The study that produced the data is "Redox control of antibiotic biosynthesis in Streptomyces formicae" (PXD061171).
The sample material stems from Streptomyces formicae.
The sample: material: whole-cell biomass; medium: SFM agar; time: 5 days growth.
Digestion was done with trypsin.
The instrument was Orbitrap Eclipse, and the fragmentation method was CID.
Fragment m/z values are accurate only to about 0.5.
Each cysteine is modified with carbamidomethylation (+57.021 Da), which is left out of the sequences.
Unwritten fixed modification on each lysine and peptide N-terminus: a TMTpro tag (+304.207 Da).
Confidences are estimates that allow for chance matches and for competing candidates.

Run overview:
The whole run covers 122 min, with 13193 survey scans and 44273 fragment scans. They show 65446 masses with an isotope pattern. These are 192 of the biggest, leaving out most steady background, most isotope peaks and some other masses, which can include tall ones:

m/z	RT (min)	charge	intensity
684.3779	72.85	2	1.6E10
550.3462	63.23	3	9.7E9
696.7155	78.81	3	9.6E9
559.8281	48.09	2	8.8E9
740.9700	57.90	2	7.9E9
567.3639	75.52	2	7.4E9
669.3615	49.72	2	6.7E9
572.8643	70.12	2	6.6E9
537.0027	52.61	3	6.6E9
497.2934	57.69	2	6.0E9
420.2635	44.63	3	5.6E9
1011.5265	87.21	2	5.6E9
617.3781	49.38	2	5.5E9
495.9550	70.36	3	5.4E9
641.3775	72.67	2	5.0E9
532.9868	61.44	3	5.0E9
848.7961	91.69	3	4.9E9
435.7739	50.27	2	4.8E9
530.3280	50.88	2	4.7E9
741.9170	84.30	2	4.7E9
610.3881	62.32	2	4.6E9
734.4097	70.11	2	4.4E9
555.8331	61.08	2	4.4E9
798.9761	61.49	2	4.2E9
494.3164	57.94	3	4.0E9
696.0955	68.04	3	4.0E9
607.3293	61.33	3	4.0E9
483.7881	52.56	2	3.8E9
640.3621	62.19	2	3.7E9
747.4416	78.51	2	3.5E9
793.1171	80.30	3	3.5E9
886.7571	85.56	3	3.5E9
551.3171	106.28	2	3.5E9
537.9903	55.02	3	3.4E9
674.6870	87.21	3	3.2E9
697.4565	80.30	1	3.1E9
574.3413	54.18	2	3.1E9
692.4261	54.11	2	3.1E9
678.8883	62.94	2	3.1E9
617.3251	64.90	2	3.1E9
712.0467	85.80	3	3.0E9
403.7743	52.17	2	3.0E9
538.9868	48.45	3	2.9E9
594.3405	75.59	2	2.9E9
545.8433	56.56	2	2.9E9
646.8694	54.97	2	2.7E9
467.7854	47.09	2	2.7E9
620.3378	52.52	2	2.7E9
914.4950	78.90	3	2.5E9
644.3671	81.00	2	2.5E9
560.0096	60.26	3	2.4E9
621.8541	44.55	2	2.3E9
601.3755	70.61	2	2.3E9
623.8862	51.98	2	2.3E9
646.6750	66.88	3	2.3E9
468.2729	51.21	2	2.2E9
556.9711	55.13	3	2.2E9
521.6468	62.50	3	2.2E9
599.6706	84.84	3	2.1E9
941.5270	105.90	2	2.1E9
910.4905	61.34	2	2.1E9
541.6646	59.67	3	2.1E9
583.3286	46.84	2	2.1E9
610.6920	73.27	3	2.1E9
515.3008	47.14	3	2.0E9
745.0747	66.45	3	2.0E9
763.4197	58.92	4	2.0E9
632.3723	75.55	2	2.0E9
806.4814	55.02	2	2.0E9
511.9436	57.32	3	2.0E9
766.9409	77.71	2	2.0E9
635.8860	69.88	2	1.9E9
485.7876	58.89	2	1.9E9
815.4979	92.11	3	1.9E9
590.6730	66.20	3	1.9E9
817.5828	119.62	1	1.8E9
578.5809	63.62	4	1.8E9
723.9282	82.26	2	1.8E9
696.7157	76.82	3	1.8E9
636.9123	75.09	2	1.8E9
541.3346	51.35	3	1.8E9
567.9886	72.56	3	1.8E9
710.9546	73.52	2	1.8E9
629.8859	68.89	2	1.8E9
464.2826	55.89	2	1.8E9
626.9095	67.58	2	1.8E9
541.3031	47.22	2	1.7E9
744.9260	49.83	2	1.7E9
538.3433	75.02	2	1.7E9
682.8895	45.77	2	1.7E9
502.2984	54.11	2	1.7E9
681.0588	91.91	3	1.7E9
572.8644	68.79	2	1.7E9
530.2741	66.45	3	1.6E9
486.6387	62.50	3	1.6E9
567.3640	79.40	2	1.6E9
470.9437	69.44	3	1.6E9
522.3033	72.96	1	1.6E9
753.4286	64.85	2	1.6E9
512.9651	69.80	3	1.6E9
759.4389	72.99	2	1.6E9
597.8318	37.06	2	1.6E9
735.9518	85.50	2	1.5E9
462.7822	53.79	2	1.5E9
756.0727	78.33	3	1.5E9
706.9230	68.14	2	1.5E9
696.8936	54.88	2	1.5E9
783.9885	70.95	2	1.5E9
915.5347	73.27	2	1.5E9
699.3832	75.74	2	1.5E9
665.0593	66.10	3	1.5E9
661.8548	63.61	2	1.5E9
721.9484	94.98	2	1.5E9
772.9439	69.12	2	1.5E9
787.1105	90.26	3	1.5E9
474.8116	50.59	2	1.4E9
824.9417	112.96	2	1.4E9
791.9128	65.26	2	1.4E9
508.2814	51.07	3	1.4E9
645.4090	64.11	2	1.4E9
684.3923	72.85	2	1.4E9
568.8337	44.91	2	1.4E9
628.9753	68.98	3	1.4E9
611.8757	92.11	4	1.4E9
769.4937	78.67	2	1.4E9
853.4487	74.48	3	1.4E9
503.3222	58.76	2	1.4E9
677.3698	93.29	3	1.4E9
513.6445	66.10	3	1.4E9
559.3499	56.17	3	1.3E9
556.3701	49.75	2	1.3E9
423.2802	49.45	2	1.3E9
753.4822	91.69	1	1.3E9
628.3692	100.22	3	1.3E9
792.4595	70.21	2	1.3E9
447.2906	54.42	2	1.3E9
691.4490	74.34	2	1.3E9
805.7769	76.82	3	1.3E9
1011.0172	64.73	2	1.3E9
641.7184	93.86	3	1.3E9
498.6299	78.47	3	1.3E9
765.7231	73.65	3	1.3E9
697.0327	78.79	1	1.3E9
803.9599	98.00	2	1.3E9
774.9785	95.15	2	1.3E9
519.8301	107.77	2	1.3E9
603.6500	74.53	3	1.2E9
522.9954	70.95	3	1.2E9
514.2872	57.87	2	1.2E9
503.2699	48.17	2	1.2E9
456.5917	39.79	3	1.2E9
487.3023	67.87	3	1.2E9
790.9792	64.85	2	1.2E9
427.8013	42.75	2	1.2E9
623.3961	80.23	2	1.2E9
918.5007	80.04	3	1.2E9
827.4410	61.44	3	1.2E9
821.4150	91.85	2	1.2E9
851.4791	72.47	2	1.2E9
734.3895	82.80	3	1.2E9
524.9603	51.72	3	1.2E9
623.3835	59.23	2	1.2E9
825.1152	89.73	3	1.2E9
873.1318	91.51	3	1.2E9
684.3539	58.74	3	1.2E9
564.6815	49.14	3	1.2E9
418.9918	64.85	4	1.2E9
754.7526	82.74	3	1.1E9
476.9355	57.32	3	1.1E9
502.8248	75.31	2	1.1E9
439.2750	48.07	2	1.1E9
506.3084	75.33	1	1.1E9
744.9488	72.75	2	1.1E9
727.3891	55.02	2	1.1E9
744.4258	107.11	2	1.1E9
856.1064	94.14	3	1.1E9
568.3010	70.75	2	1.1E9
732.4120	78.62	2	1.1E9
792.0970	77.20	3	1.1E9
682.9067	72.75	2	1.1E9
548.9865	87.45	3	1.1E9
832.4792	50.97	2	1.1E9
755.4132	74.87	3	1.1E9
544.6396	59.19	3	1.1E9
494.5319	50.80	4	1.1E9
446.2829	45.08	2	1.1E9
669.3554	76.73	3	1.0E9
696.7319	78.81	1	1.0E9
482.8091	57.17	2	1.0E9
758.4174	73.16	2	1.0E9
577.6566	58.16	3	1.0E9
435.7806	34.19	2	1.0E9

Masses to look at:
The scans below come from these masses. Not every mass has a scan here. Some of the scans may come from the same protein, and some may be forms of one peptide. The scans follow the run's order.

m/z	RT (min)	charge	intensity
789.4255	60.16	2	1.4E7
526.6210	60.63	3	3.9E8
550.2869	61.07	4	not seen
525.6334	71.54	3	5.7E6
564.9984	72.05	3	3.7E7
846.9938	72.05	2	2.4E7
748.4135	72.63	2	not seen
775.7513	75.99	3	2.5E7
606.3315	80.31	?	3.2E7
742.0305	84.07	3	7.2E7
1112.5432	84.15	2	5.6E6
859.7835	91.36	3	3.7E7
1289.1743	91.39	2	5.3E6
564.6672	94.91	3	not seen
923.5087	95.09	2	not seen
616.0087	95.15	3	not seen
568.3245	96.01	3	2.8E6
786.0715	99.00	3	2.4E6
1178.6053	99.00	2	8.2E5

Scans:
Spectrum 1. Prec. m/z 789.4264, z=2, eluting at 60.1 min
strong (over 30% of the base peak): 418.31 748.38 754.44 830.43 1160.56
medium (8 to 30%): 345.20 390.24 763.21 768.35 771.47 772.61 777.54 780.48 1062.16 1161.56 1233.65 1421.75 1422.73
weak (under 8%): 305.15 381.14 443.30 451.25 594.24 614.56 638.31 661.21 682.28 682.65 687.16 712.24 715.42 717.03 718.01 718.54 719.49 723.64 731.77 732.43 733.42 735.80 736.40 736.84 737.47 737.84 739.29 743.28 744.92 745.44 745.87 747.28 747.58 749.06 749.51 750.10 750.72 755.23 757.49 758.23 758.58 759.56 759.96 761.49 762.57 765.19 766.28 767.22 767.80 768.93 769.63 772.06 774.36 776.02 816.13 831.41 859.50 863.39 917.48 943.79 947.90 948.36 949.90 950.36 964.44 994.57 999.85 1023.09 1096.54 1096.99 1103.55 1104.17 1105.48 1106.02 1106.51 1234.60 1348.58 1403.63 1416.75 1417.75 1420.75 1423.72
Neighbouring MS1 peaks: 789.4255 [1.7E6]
Peptide: LPVTDSGGSDGIR
How sure: 0.99
Protein: beta-N-acetylhexosaminidase (KY5_2925c, A0A291Q8Z3)
Matched peaks: 1160.56 = y12; 748.38 = y8; 830.43 = b5; 418.31 = b1; 1233.65 = b10; 345.20 = y3; 780.48 = prec-H2O++; 1161.56 = y12 iso1; 390.24 = a1; 863.39 = y9; 964.44 = y10; 614.56 = b3; 715.42 = b4; 1234.60 = b10 iso1; 831.41 = b5 iso1; 917.48 = b6

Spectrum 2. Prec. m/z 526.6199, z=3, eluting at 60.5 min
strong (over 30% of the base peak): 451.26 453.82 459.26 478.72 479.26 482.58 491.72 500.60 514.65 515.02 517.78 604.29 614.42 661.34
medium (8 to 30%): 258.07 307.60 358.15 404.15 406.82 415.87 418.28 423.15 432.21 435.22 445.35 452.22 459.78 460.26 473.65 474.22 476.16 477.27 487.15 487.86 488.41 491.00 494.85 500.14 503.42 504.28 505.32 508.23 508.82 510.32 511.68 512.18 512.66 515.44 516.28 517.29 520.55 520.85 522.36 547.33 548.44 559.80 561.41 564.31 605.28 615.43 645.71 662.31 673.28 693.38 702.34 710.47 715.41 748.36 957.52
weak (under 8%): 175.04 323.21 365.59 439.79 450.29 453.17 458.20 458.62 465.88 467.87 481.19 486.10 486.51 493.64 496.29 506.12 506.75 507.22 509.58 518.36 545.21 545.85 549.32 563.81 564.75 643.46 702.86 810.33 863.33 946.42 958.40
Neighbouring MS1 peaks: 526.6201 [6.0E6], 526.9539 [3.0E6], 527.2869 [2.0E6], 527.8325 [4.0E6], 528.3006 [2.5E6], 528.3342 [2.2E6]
Same neutral mass as scan 1, at another charge and at about the same time. The peaks in common include that scan's b1, b3, b4, y8 and y9.
Peptide: LPVTDSGGSDGIR
How sure: 0.99
Protein: beta-N-acetylhexosaminidase (KY5_2925c, A0A291Q8Z3)
Matched peaks: 478.72 = b7-H2O++; 614.42 = b3; 459.26 = b6++; 661.34 = y7; 604.29 = y6; 482.58 = y10++; 418.28 = b1; 516.28 = b8++; 702.34 = b12++; 559.80 = b9++; 460.26 = y4; 748.36 = y8; 432.21 = y9++; 715.41 = b4; 487.86 = b7++; 547.33 = y5; 520.85 = prec-H2O+++; 662.31 = y7 iso1; 615.43 = b3 iso1; 605.28 = y6 iso1; 450.29 = b6-H2O++; 863.33 = y9; 946.42 = y10-H2O; 175.04 = y1

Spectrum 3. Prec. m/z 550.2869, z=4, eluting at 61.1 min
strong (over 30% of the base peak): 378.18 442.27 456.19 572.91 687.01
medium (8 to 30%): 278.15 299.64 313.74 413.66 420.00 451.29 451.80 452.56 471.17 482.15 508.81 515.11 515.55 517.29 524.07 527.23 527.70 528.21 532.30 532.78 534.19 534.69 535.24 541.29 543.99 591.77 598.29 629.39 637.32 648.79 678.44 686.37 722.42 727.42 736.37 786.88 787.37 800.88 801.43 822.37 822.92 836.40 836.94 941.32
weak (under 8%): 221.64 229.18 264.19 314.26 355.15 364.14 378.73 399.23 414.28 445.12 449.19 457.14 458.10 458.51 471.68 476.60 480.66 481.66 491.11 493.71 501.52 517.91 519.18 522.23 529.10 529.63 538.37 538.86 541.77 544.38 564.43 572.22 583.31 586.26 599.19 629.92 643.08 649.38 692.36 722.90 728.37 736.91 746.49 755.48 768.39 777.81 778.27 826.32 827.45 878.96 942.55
Peptide: HLAEFNQIDVEAAGHSR
How sure: 0.99
Protein: Asparagine--tRNA ligase related protein (KY5_0488c, A0A291Q1Z2)
Matched peaks: 687.01 = b9++; 572.91 = b7++; 442.27 = b1; 456.19 = y4; 378.18 = b4++; 598.29 = y6; 787.37 = y14++; 722.42 = y13++; 527.23 = y5; 313.74 = b3++; 822.37 = y15++; 648.79 = y12++; 800.88 = b11++; 508.81 = b6++; 629.39 = b8++; 278.15 = b2++; 527.70 = y10++; 736.37 = b10++; 591.77 = y11++; 451.80 = b5++; 413.66 = y8++; 471.17 = y9++; 836.40 = b12++; 299.64 = y6++; 399.23 = y3; 599.19 = y6 iso1; 826.32 = y8; 878.96 = y16++; 755.48 = b4; 457.14 = y4 iso1

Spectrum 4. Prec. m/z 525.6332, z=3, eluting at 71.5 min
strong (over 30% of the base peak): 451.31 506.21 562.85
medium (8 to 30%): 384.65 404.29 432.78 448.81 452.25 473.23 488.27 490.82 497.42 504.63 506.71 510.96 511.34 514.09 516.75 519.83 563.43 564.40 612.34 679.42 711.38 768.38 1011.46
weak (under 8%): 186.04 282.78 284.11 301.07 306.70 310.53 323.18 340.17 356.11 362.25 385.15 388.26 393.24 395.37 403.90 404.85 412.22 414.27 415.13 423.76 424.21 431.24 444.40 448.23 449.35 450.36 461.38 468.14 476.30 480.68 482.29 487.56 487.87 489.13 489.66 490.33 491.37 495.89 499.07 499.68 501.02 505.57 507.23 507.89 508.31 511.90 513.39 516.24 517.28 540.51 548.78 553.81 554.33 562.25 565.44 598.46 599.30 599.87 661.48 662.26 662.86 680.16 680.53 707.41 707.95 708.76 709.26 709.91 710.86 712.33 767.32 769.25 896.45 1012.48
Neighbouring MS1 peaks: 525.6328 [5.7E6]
Peptide: FCVGQDLK
How sure: 0.99
Protein: Enoyl-CoA hydratase/isomerase family protein (J4032_06055, A0ABY3WI62)
Matched peaks: 451.31 = y1; 506.21 = b6++; 564.40 = y2; 711.38 = b3; 497.42 = b6-H2O++; 679.42 = y3; 448.81 = b5++; 519.83 = prec-H2O+++; 1011.46 = b6; 768.38 = b4; 432.78 = y5++; 612.34 = b2; 404.29 = y4++; 384.65 = b4++; 712.33 = b3 iso1; 1012.48 = b6 iso1; 896.45 = b5; 565.44 = y2 iso1; 769.25 = b4 iso1; 482.29 = y6++

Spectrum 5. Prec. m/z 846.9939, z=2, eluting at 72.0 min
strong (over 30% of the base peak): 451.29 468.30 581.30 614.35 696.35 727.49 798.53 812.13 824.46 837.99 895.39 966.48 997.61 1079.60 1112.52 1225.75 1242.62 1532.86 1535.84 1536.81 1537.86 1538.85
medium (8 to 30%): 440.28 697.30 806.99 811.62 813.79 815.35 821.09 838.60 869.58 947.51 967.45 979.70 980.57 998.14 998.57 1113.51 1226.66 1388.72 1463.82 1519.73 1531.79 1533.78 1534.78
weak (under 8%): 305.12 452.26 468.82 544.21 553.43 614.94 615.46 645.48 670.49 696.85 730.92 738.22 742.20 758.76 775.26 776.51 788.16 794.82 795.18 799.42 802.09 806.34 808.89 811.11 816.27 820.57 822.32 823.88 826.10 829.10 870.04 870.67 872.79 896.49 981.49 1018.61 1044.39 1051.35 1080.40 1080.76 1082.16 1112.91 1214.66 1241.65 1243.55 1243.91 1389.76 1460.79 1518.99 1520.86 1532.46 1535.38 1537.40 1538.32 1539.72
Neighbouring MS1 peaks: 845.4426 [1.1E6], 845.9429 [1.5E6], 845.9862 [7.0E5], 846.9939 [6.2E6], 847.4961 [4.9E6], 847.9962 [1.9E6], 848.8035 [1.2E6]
Peptide: YIDQAALYK
How sure: 0.99
Protein: beta-N-acetylhexosaminidase (KY5_2925c, A0A291Q8Z3)
Matched peaks: 1079.60 = b7; 696.35 = b3; 997.61 = y6; 614.35 = y2; 1242.62 = b8; 966.48 = b6; 451.29 = y1; 798.53 = y4; 895.39 = b5; 1225.75 = y8; 1112.52 = y7; 727.49 = y3; 824.46 = b4; 468.30 = b1; 837.99 = prec-H2O++; 581.30 = b2; 869.58 = y5; 980.57 = y6-NH3; 1226.66 = y8 iso1; 967.45 = b6 iso1; 440.28 = a1; 981.49 = y6-NH3 iso1; 452.26 = y1 iso1; 1243.55 = b8 iso1; 799.42 = y4 iso1; 806.34 = b4-H2O; 553.43 = a2; 1214.66 = a8; 896.49 = b5 iso1

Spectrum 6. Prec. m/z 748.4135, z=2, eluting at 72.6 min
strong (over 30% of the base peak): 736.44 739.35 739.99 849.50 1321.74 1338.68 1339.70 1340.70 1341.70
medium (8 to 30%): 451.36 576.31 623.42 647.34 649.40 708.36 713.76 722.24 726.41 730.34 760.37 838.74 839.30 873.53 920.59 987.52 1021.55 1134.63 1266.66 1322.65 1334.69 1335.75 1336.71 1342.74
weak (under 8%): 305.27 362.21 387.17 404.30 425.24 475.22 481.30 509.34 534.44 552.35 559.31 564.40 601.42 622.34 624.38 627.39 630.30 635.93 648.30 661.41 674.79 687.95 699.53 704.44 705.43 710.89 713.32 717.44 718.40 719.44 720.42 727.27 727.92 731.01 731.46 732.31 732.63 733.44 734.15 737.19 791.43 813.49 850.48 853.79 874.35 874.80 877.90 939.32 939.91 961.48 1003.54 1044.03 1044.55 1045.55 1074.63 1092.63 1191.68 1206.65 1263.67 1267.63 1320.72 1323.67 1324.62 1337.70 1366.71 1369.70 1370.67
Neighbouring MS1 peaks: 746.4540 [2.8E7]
Peptide: GFNLIATANDR
How sure: 0.99
Protein: ATPase dynein-related AAA domain-containing protein (KY5_4894, A0A291QE66)
Matched peaks: 1321.74 = b10; 736.44 = b4; 739.35 = prec-H2O++; 849.50 = b5; 647.34 = y6; 920.59 = b6; 623.42 = b3; 760.37 = y7; 873.53 = y8; 987.52 = y9; 1322.65 = b10 iso1; 1021.55 = b7; 1134.63 = y10; 576.31 = y5; 362.21 = b1; 1092.63 = b8; 509.34 = b2; 624.38 = b3 iso1; 475.22 = y4; 630.30 = y6-NH3; 648.30 = y6 iso1; 874.35 = y8 iso1; 1074.63 = b8-H2O; 1206.65 = b9; 850.48 = b5 iso1; 404.30 = y3; 1003.54 = b7-H2O; 481.30 = a2; 387.17 = y3-NH3

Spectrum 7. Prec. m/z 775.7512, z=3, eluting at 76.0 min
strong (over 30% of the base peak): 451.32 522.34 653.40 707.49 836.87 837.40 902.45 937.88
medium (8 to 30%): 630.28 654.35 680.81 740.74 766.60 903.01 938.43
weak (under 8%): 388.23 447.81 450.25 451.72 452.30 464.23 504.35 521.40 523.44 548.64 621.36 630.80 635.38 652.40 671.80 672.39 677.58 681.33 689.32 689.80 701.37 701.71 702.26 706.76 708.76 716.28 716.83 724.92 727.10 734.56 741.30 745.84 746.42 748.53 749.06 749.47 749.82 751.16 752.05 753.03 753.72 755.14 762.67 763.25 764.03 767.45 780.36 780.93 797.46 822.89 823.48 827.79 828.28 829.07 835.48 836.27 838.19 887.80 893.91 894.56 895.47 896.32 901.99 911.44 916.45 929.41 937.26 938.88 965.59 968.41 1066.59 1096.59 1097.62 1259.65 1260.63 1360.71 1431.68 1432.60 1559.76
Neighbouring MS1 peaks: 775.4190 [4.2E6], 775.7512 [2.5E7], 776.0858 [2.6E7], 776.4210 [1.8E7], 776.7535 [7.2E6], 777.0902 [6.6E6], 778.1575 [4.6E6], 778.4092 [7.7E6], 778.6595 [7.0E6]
Peptide: YTLDGGGQYTAQIMAK
How sure: 0.99
Protein: Tellurium resistance protein TerD (KY5_1896c, A0A291Q650)
Matched peaks: 836.87 = b13++; 653.40 = y3; 707.49 = b11-H2O++; 522.34 = y2; 902.45 = b14++; 451.32 = y1; 937.88 = b15++; 766.60 = y4; 654.35 = y3 iso1; 680.81 = b10++; 630.28 = b9++; 671.80 = b10-H2O++; 894.56 = y5; 1096.59 = b8; 1431.68 = b11; 1259.65 = b9; 635.38 = y3-H2O; 780.36 = b12++; 523.44 = y2 iso1; 716.28 = b11++; 822.89 = y13++; 749.47 = y4-NH3; 504.35 = y2-H2O; 1260.63 = b9 iso1; 1097.62 = b8 iso1; 965.59 = y6; 767.45 = y4 iso1; 911.44 = b6; 895.47 = y5 iso1; 1432.60 = b11 iso1

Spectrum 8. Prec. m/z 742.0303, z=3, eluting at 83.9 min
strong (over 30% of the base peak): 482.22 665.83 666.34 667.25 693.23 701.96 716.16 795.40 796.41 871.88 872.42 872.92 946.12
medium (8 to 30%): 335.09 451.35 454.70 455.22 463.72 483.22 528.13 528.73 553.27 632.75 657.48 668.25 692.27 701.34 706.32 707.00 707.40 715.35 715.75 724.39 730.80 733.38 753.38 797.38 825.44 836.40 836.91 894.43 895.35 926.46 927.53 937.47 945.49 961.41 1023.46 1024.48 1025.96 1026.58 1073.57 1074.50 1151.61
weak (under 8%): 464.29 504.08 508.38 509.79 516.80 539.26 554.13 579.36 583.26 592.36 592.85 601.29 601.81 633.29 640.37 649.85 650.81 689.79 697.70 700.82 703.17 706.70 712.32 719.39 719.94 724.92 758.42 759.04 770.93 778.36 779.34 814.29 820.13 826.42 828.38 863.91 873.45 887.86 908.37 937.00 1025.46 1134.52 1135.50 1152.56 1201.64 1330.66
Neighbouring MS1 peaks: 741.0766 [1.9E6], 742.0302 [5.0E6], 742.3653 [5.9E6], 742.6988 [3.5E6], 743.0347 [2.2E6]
Peptide: SFTGQTFQEVQNAFCR
How sure: 0.99
Protein: Tellurium resistance protein TerD (KY5_1896c, A0A291Q650)
Matched peaks: 872.42 = b13++; 667.25 = y5; 482.22 = y3; 665.83 = b9++; 795.40 = y6; 553.27 = y4; 1073.57 = b7; 335.09 = y2; 715.35 = b10++; 668.25 = y5 iso1; 825.44 = b5; 894.43 = y7; 926.46 = b6; 836.91 = b12++; 483.22 = y3 iso1; 1023.46 = y8; 706.32 = b10-H2O++; 1025.96 = b15++; 1074.50 = b7 iso1; 1151.61 = y9; 927.53 = b6 iso1; 945.49 = b14++; 1152.56 = y9 iso1; 554.13 = y4 iso1; 601.29 = b8++; 826.42 = b5 iso1; 1134.52 = y9-NH3; 1201.64 = b8; 539.26 = b2; 1330.66 = b9; 640.37 = b3; 778.36 = y6-NH3; 649.85 = y10++; 1135.50 = y9-NH3 iso1; 592.36 = b8-H2O++

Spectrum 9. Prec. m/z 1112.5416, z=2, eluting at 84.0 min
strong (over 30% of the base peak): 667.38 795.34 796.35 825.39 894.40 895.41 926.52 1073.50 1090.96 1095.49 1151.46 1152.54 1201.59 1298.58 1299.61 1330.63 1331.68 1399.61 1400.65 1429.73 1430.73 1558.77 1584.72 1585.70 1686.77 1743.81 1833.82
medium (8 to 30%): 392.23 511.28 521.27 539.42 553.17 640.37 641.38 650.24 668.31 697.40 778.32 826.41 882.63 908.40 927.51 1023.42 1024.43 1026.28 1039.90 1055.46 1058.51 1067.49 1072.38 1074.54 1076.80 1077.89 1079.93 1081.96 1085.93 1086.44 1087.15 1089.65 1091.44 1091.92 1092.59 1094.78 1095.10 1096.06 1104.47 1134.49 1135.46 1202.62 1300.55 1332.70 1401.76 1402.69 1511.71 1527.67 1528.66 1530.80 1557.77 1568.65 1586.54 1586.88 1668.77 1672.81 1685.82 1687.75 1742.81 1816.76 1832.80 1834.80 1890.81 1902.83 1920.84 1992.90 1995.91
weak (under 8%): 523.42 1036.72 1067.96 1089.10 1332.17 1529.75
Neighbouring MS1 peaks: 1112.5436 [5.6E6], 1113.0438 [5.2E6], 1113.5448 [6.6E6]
The same neutral mass as scan 8, in a different charge state and at about the same time. The peaks in common include scan 8's b8, b9, y4, y5, y6, y7, y8 and y9.
Peptide: SFTGQTFQEVQNAFCR
How sure: 0.99
Protein: Tellurium resistance protein TerD (KY5_1896c, A0A291Q650)
Matched peaks: 1330.63 = b9; 1073.50 = b7; 894.40 = y7; 795.34 = y6; 1429.73 = b10; 825.39 = b5; 926.52 = b6; 1584.72 = y13; 1399.61 = y11; 1201.59 = b8; 667.38 = y5; 1151.46 = y9; 1298.58 = y10; 1074.54 = b7 iso1; 1202.62 = b8 iso1; 927.51 = b6 iso1; 1023.42 = y8; 392.23 = b1; 640.37 = b3; 826.41 = b5 iso1; 1557.77 = b11; 1685.82 = y14; 539.42 = b2; 1134.49 = y9-NH3; 1055.46 = b7-H2O; 697.40 = b4; 553.17 = y4; 1832.80 = y15; 778.32 = y6-NH3; 1668.77 = y14-NH3; 1527.67 = y12; 511.28 = a2; 650.24 = y5-NH3 or y10++; 641.38 = b3 iso1; 1135.46 = y9-NH3 iso1; 521.27 = b2-H2O; 1742.81 = b13

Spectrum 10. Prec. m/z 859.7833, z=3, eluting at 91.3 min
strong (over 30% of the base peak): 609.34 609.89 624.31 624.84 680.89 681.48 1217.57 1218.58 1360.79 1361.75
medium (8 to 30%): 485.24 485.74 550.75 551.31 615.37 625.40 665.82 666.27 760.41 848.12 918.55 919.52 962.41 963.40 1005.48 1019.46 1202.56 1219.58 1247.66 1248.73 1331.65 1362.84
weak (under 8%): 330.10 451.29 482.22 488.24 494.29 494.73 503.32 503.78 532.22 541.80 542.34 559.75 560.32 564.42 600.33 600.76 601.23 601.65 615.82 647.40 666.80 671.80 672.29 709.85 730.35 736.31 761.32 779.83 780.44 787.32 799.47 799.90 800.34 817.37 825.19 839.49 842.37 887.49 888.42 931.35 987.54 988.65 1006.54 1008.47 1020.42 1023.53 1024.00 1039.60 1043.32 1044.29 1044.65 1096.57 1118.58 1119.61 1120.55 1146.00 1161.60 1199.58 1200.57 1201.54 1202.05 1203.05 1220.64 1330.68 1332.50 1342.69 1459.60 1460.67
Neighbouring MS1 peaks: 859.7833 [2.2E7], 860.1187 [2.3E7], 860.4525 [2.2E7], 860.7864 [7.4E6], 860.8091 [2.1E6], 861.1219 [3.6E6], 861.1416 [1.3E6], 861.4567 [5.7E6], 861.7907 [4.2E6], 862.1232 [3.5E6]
Peptide: VDQLGTSLELPTGPEGFDEIR
How sure: 0.99
Protein: ATPase dynein-related AAA domain-containing protein (KY5_4894, A0A291QE66)
Matched peaks: 1217.57 = y11; 624.31 = b9++; 1360.79 = b10; 609.34 = y11++; 680.89 = b10++; 1361.75 = b10 iso1; 1247.66 = b9; 962.41 = y8; 665.82 = y12++; 1248.73 = b9 iso1; 1019.46 = y9; 918.55 = b6; 1202.56 = b20++; 963.40 = y8 iso1; 760.41 = b4; 848.12 = b14-H2O++; 919.52 = b6 iso1; 1005.48 = b7; 1020.42 = y9 iso1; 532.22 = y4; 1330.68 = y12; 987.54 = b7-H2O; 761.32 = b4 iso1; 1006.54 = b7 iso1; 736.31 = y6; 647.40 = b3; 1118.58 = b8; 1199.58 = y11-H2O; 730.35 = y13++; 1459.60 = y13; 988.65 = b7-H2O iso1; 1023.53 = b17++; 817.37 = b5; 1342.69 = b10-H2O

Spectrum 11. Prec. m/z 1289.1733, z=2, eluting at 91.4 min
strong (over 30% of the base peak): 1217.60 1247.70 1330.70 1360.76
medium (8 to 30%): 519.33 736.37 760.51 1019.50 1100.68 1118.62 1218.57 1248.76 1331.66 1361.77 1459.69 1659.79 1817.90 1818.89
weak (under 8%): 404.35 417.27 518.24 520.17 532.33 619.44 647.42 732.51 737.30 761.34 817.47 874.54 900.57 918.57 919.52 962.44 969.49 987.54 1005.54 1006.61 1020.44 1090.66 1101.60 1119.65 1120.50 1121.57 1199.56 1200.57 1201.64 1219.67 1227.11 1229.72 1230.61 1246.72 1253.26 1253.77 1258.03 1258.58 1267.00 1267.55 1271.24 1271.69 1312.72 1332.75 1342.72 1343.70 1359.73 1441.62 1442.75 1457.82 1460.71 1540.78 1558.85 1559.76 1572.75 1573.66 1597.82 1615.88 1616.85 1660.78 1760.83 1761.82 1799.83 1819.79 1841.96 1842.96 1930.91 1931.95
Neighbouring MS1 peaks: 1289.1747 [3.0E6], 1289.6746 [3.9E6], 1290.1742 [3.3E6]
The same neutral mass as scan 10, in a different charge state and at about the same time. Recurring here: scan 10's b10, y4, y6, y8, y9, y11, y12 and y13.
Peptide: VDQLGTSLELPTGPEGFDEIR
How sure: 0.99
Protein: ATPase dynein-related AAA domain-containing protein (KY5_4894, A0A291QE66)
Matched peaks: 1217.60 = y11; 1360.76 = b10; 1247.70 = b9; 1330.70 = y12; 1218.57 = y11 iso1; 1817.90 = y17; 1361.77 = b10 iso1; 519.33 = b2; 1459.69 = y13; 760.51 = b4; 1019.50 = y9; 1659.79 = y15; 1248.76 = b9 iso1; 736.37 = y6; 1818.89 = y17 iso1; 1331.66 = y12 iso1; 1100.68 = b8-H2O; 1118.62 = b8; 962.44 = y8; 918.57 = b6; 647.42 = b3; 1572.75 = y14; 1760.83 = y16; 1005.54 = b7; 1930.91 = y18; 1199.56 = y11-H2O; 1558.85 = b12; 1841.96 = b15; 1660.78 = y15 iso1; 817.47 = b5; 1460.71 = y13 iso1; 1342.72 = b10-H2O; 1615.88 = b13; 1120.50 = y10; 1573.66 = y14 iso1; 987.54 = b7-H2O; 1441.62 = y13-H2O; 1229.72 = b9-H2O; 404.35 = b1; 1931.95 = y18 iso1; 417.27 = y3; 1020.44 = y9 iso1; 732.51 = a4; 1761.82 = y16 iso1; 1799.83 = y17-H2O; 1842.96 = b15 iso1; 1119.65 = b8 iso1; 737.30 = y6 iso1; 520.17 = b2 iso1; 1559.76 = b12 iso1; 1457.82 = b11; 1616.85 = b13 iso1; 1121.57 = y10 iso1; 532.33 = y4; 919.52 = b6 iso1; 1006.61 = b7 iso1; 761.34 = b4 iso1

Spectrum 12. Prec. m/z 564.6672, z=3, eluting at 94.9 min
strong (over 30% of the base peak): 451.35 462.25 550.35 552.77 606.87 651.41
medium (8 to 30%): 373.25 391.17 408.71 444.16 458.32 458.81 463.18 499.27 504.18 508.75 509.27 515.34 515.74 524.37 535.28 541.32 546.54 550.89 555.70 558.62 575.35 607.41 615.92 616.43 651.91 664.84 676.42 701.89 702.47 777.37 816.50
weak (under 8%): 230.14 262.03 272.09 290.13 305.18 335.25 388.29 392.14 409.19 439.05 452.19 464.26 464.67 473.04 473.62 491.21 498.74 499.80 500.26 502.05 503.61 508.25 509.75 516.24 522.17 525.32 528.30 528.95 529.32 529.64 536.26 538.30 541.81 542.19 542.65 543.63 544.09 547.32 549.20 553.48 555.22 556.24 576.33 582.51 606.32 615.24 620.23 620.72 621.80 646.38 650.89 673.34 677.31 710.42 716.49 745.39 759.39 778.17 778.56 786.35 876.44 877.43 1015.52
Peptide: IVEVAVTTLATDR
How sure: 0.99
Protein: ATPase dynein-related AAA domain-containing protein (KY5_4894, A0A291QE66)
Matched peaks: 606.87 = b9-H2O++; 462.25 = y4; 550.35 = b8-H2O++; 651.41 = b10++; 458.32 = b6++; 508.75 = b7++; 391.17 = y3; 575.35 = y5; 676.42 = y6; 777.37 = y7; 615.92 = b9++; 373.25 = y3-H2O or b4++; 463.18 = y4 iso1; 816.50 = b5; 701.89 = b11++; 444.16 = y4-H2O; 646.38 = b3; 290.13 = y2; 876.44 = y8; 677.31 = y6 iso1; 392.14 = y3 iso1; 576.33 = y5 iso1; 778.17 = y7 iso1; 877.43 = y8 iso1

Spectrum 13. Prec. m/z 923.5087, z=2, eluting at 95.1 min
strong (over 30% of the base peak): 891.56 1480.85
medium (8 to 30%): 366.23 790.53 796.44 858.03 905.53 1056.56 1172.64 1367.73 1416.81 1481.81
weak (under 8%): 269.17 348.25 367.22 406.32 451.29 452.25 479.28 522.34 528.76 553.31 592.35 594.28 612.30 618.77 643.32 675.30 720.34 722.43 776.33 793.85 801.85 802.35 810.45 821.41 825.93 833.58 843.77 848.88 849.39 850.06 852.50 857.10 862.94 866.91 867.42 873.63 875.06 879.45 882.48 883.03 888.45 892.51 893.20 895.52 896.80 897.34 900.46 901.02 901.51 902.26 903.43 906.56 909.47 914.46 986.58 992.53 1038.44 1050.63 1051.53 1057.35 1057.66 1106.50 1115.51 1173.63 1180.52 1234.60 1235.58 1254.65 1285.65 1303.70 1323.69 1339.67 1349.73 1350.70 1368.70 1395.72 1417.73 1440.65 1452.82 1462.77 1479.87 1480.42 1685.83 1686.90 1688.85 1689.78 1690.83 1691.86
Peptide: TFQDLM[Oxidation]PTILPHL
How sure: 0.99
Protein: Tellurium resistance protein TerD (KY5_1896c, A0A291Q650)
Matched peaks: 891.56 = b5-H2O; 1480.85 = b10; 1056.56 = b6; 366.23 = y3; 1367.73 = b9; 858.03 = b12++; 796.44 = b4; 1481.81 = b10 iso1; 790.53 = y7; 909.47 = b5; 1050.63 = y9; 479.28 = y4; 1349.73 = b9-H2O; 1254.65 = b8; 348.25 = y3-H2O; 1462.77 = b10-H2O; 914.46 = prec-H2O++; 1339.67 = a9; 1368.70 = b9 iso1; 1051.53 = y9 iso1; 367.22 = y3 iso1

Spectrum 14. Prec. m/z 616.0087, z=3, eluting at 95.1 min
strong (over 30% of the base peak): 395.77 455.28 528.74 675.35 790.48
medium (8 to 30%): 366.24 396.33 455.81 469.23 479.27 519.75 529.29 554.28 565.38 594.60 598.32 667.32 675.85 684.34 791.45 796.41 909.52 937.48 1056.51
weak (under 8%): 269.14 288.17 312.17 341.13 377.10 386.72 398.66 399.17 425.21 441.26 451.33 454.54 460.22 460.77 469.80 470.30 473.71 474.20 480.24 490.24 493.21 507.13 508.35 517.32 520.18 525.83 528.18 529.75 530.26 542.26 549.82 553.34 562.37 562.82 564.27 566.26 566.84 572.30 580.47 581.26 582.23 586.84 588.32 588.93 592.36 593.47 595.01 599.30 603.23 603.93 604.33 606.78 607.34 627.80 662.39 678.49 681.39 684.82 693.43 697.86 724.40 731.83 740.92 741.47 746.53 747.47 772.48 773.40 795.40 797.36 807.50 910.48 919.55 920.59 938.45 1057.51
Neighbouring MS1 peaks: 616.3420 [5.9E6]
The same neutral mass as scan 13, at another charge and at about the same time. Shared peaks include that scan's b4, b5, b6, y3, y4 and y7.
Peptide: TFQDLM[Oxidation]PTILPHL
How sure: 0.99
Protein: Tellurium resistance protein TerD (KY5_1896c, A0A291Q650)
Matched peaks: 528.74 = b6++; 790.48 = y7; 455.28 = b5++; 395.77 = y7++; 675.35 = b9-H2O++; 479.27 = y4; 791.45 = y7 iso1; 1056.51 = b6; 469.23 = y8++; 796.41 = b4; 909.52 = b5; 937.48 = y8; 519.75 = b6-H2O++; 684.34 = b9++; 366.24 = y3; 1057.51 = b6 iso1; 797.36 = b4 iso1; 681.39 = b3; 525.83 = y9++; 740.92 = b10++; 938.45 = y8 iso1; 480.24 = y4 iso1; 910.48 = b5 iso1; 592.36 = y5; 553.34 = b2; 269.14 = y2; 693.43 = y6

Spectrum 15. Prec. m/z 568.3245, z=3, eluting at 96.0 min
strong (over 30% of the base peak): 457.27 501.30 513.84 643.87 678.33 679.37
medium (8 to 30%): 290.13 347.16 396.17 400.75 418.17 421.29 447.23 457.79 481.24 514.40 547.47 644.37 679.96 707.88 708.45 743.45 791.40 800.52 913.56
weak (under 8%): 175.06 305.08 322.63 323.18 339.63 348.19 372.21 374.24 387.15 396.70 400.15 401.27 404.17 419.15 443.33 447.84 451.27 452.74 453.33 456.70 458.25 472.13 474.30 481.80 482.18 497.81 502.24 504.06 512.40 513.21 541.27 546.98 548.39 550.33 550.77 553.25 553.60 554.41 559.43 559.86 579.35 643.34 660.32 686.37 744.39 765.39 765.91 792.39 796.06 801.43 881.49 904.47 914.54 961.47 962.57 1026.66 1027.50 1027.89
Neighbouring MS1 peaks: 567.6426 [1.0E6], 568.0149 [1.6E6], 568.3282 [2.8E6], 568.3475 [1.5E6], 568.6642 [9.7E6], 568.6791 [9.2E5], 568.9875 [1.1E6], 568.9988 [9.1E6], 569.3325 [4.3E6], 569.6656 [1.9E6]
Peptide: unknown

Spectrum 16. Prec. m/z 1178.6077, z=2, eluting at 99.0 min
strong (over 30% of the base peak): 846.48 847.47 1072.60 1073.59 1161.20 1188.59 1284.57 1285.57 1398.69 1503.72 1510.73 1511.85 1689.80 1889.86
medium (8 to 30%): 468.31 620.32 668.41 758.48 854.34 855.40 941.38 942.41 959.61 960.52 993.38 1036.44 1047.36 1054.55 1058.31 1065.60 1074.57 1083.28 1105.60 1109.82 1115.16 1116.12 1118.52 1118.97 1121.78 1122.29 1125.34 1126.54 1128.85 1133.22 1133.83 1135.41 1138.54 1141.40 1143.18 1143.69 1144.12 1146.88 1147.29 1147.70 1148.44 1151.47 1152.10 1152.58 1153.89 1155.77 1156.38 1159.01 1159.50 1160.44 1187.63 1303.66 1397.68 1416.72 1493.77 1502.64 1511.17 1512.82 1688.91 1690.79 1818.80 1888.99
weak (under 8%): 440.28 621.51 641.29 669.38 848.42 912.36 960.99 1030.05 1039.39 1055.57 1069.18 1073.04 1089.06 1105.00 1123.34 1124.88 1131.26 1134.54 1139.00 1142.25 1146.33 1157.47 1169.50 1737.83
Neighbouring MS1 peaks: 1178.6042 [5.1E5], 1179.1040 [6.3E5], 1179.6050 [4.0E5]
Peptide: YAEGESLDDLLPEAFGAVR
How sure: 0.99
Protein: Protein translocase subunit SecA (secA, A0A291QH65)
Matched peaks: 846.48 = y8; 847.47 = y8 iso1; 1284.57 = b9; 1510.73 = b11; 1072.60 = y10; 1398.69 = y13-NH3; 1397.68 = b10; 1187.63 = y11; 668.41 = b3; 959.61 = y9; 468.31 = b1; 941.38 = b6; 854.34 = b5; 620.32 = y6; 1151.47 = b8-H2O; 1688.91 = y16; 1888.99 = y18; 1054.55 = b7; 942.41 = b6 iso1; 1036.44 = b7-H2O; 1502.64 = y14; 440.28 = a1; 669.38 = b3 iso1; 621.51 = y6 iso1

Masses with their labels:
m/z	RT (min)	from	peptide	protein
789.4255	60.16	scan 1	LPVTDSGGSDGIR	beta-N-acetylhexosaminidase (A0A291Q8Z3)
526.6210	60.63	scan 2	LPVTDSGGSDGIR	beta-N-acetylhexosaminidase (A0A291Q8Z3)
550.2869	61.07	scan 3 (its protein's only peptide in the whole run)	HLAEFNQIDVEAAGHSR	Asparagine--tRNA ligase related protein (A0A291Q1Z2) (rests on one peptide)
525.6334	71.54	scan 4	FCVGQDLK	Enoyl-CoA hydratase/isomerase family protein (A0ABY3WI62)
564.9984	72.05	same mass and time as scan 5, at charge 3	YIDQAALYK	beta-N-acetylhexosaminidase (A0A291Q8Z3)
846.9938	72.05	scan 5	YIDQAALYK	beta-N-acetylhexosaminidase (A0A291Q8Z3)
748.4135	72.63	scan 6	GFNLIATANDR	ATPase dynein-related AAA domain-containing protein (A0A291QE66)
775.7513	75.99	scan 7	YTLDGGGQYTAQIMAK	Tellurium resistance protein TerD (A0A291Q650)
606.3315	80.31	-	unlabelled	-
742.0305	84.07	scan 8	SFTGQTFQEVQNAFCR	Tellurium resistance protein TerD (A0A291Q650)
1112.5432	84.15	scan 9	SFTGQTFQEVQNAFCR	Tellurium resistance protein TerD (A0A291Q650)
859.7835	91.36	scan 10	VDQLGTSLELPTGPEGFDEIR	ATPase dynein-related AAA domain-containing protein (A0A291QE66)
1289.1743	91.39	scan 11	VDQLGTSLELPTGPEGFDEIR	ATPase dynein-related AAA domain-containing protein (A0A291QE66)
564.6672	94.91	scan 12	IVEVAVTTLATDR	ATPase dynein-related AAA domain-containing protein (A0A291QE66)
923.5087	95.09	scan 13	TFQDLM[Oxidation]PTILPHL	Tellurium resistance protein TerD (A0A291Q650)
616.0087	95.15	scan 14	TFQDLM[Oxidation]PTILPHL	Tellurium resistance protein TerD (A0A291Q650)
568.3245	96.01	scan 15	unlabelled	-
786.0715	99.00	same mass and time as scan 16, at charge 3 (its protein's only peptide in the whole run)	YAEGESLDDLLPEAFGAVR	secA (rests on one peptide)
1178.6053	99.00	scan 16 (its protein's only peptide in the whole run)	YAEGESLDDLLPEAFGAVR	secA (rests on one peptide)

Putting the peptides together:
- Scans 1, 2 and 5: 2 peptides of beta-N-acetylhexosaminidase (KY5_2925c, A0A291Q8Z3). These scans cover residues 94-106 and 202-210 of its 537 residues.
- Scans 6, 10, 11 and 12: 3 peptides of ATPase dynein-related AAA domain-containing protein (KY5_4894, A0A291QE66). These scans cover residues 96-108, 223-233 and 270-290 of its 392 residues.
- Scans 7, 8, 9, 13 and 14: 3 peptides of Tellurium resistance protein TerD (KY5_1896c, A0A291Q650). These scans cover residues 116-131, 144-159 and 180-192 of its 192 residues.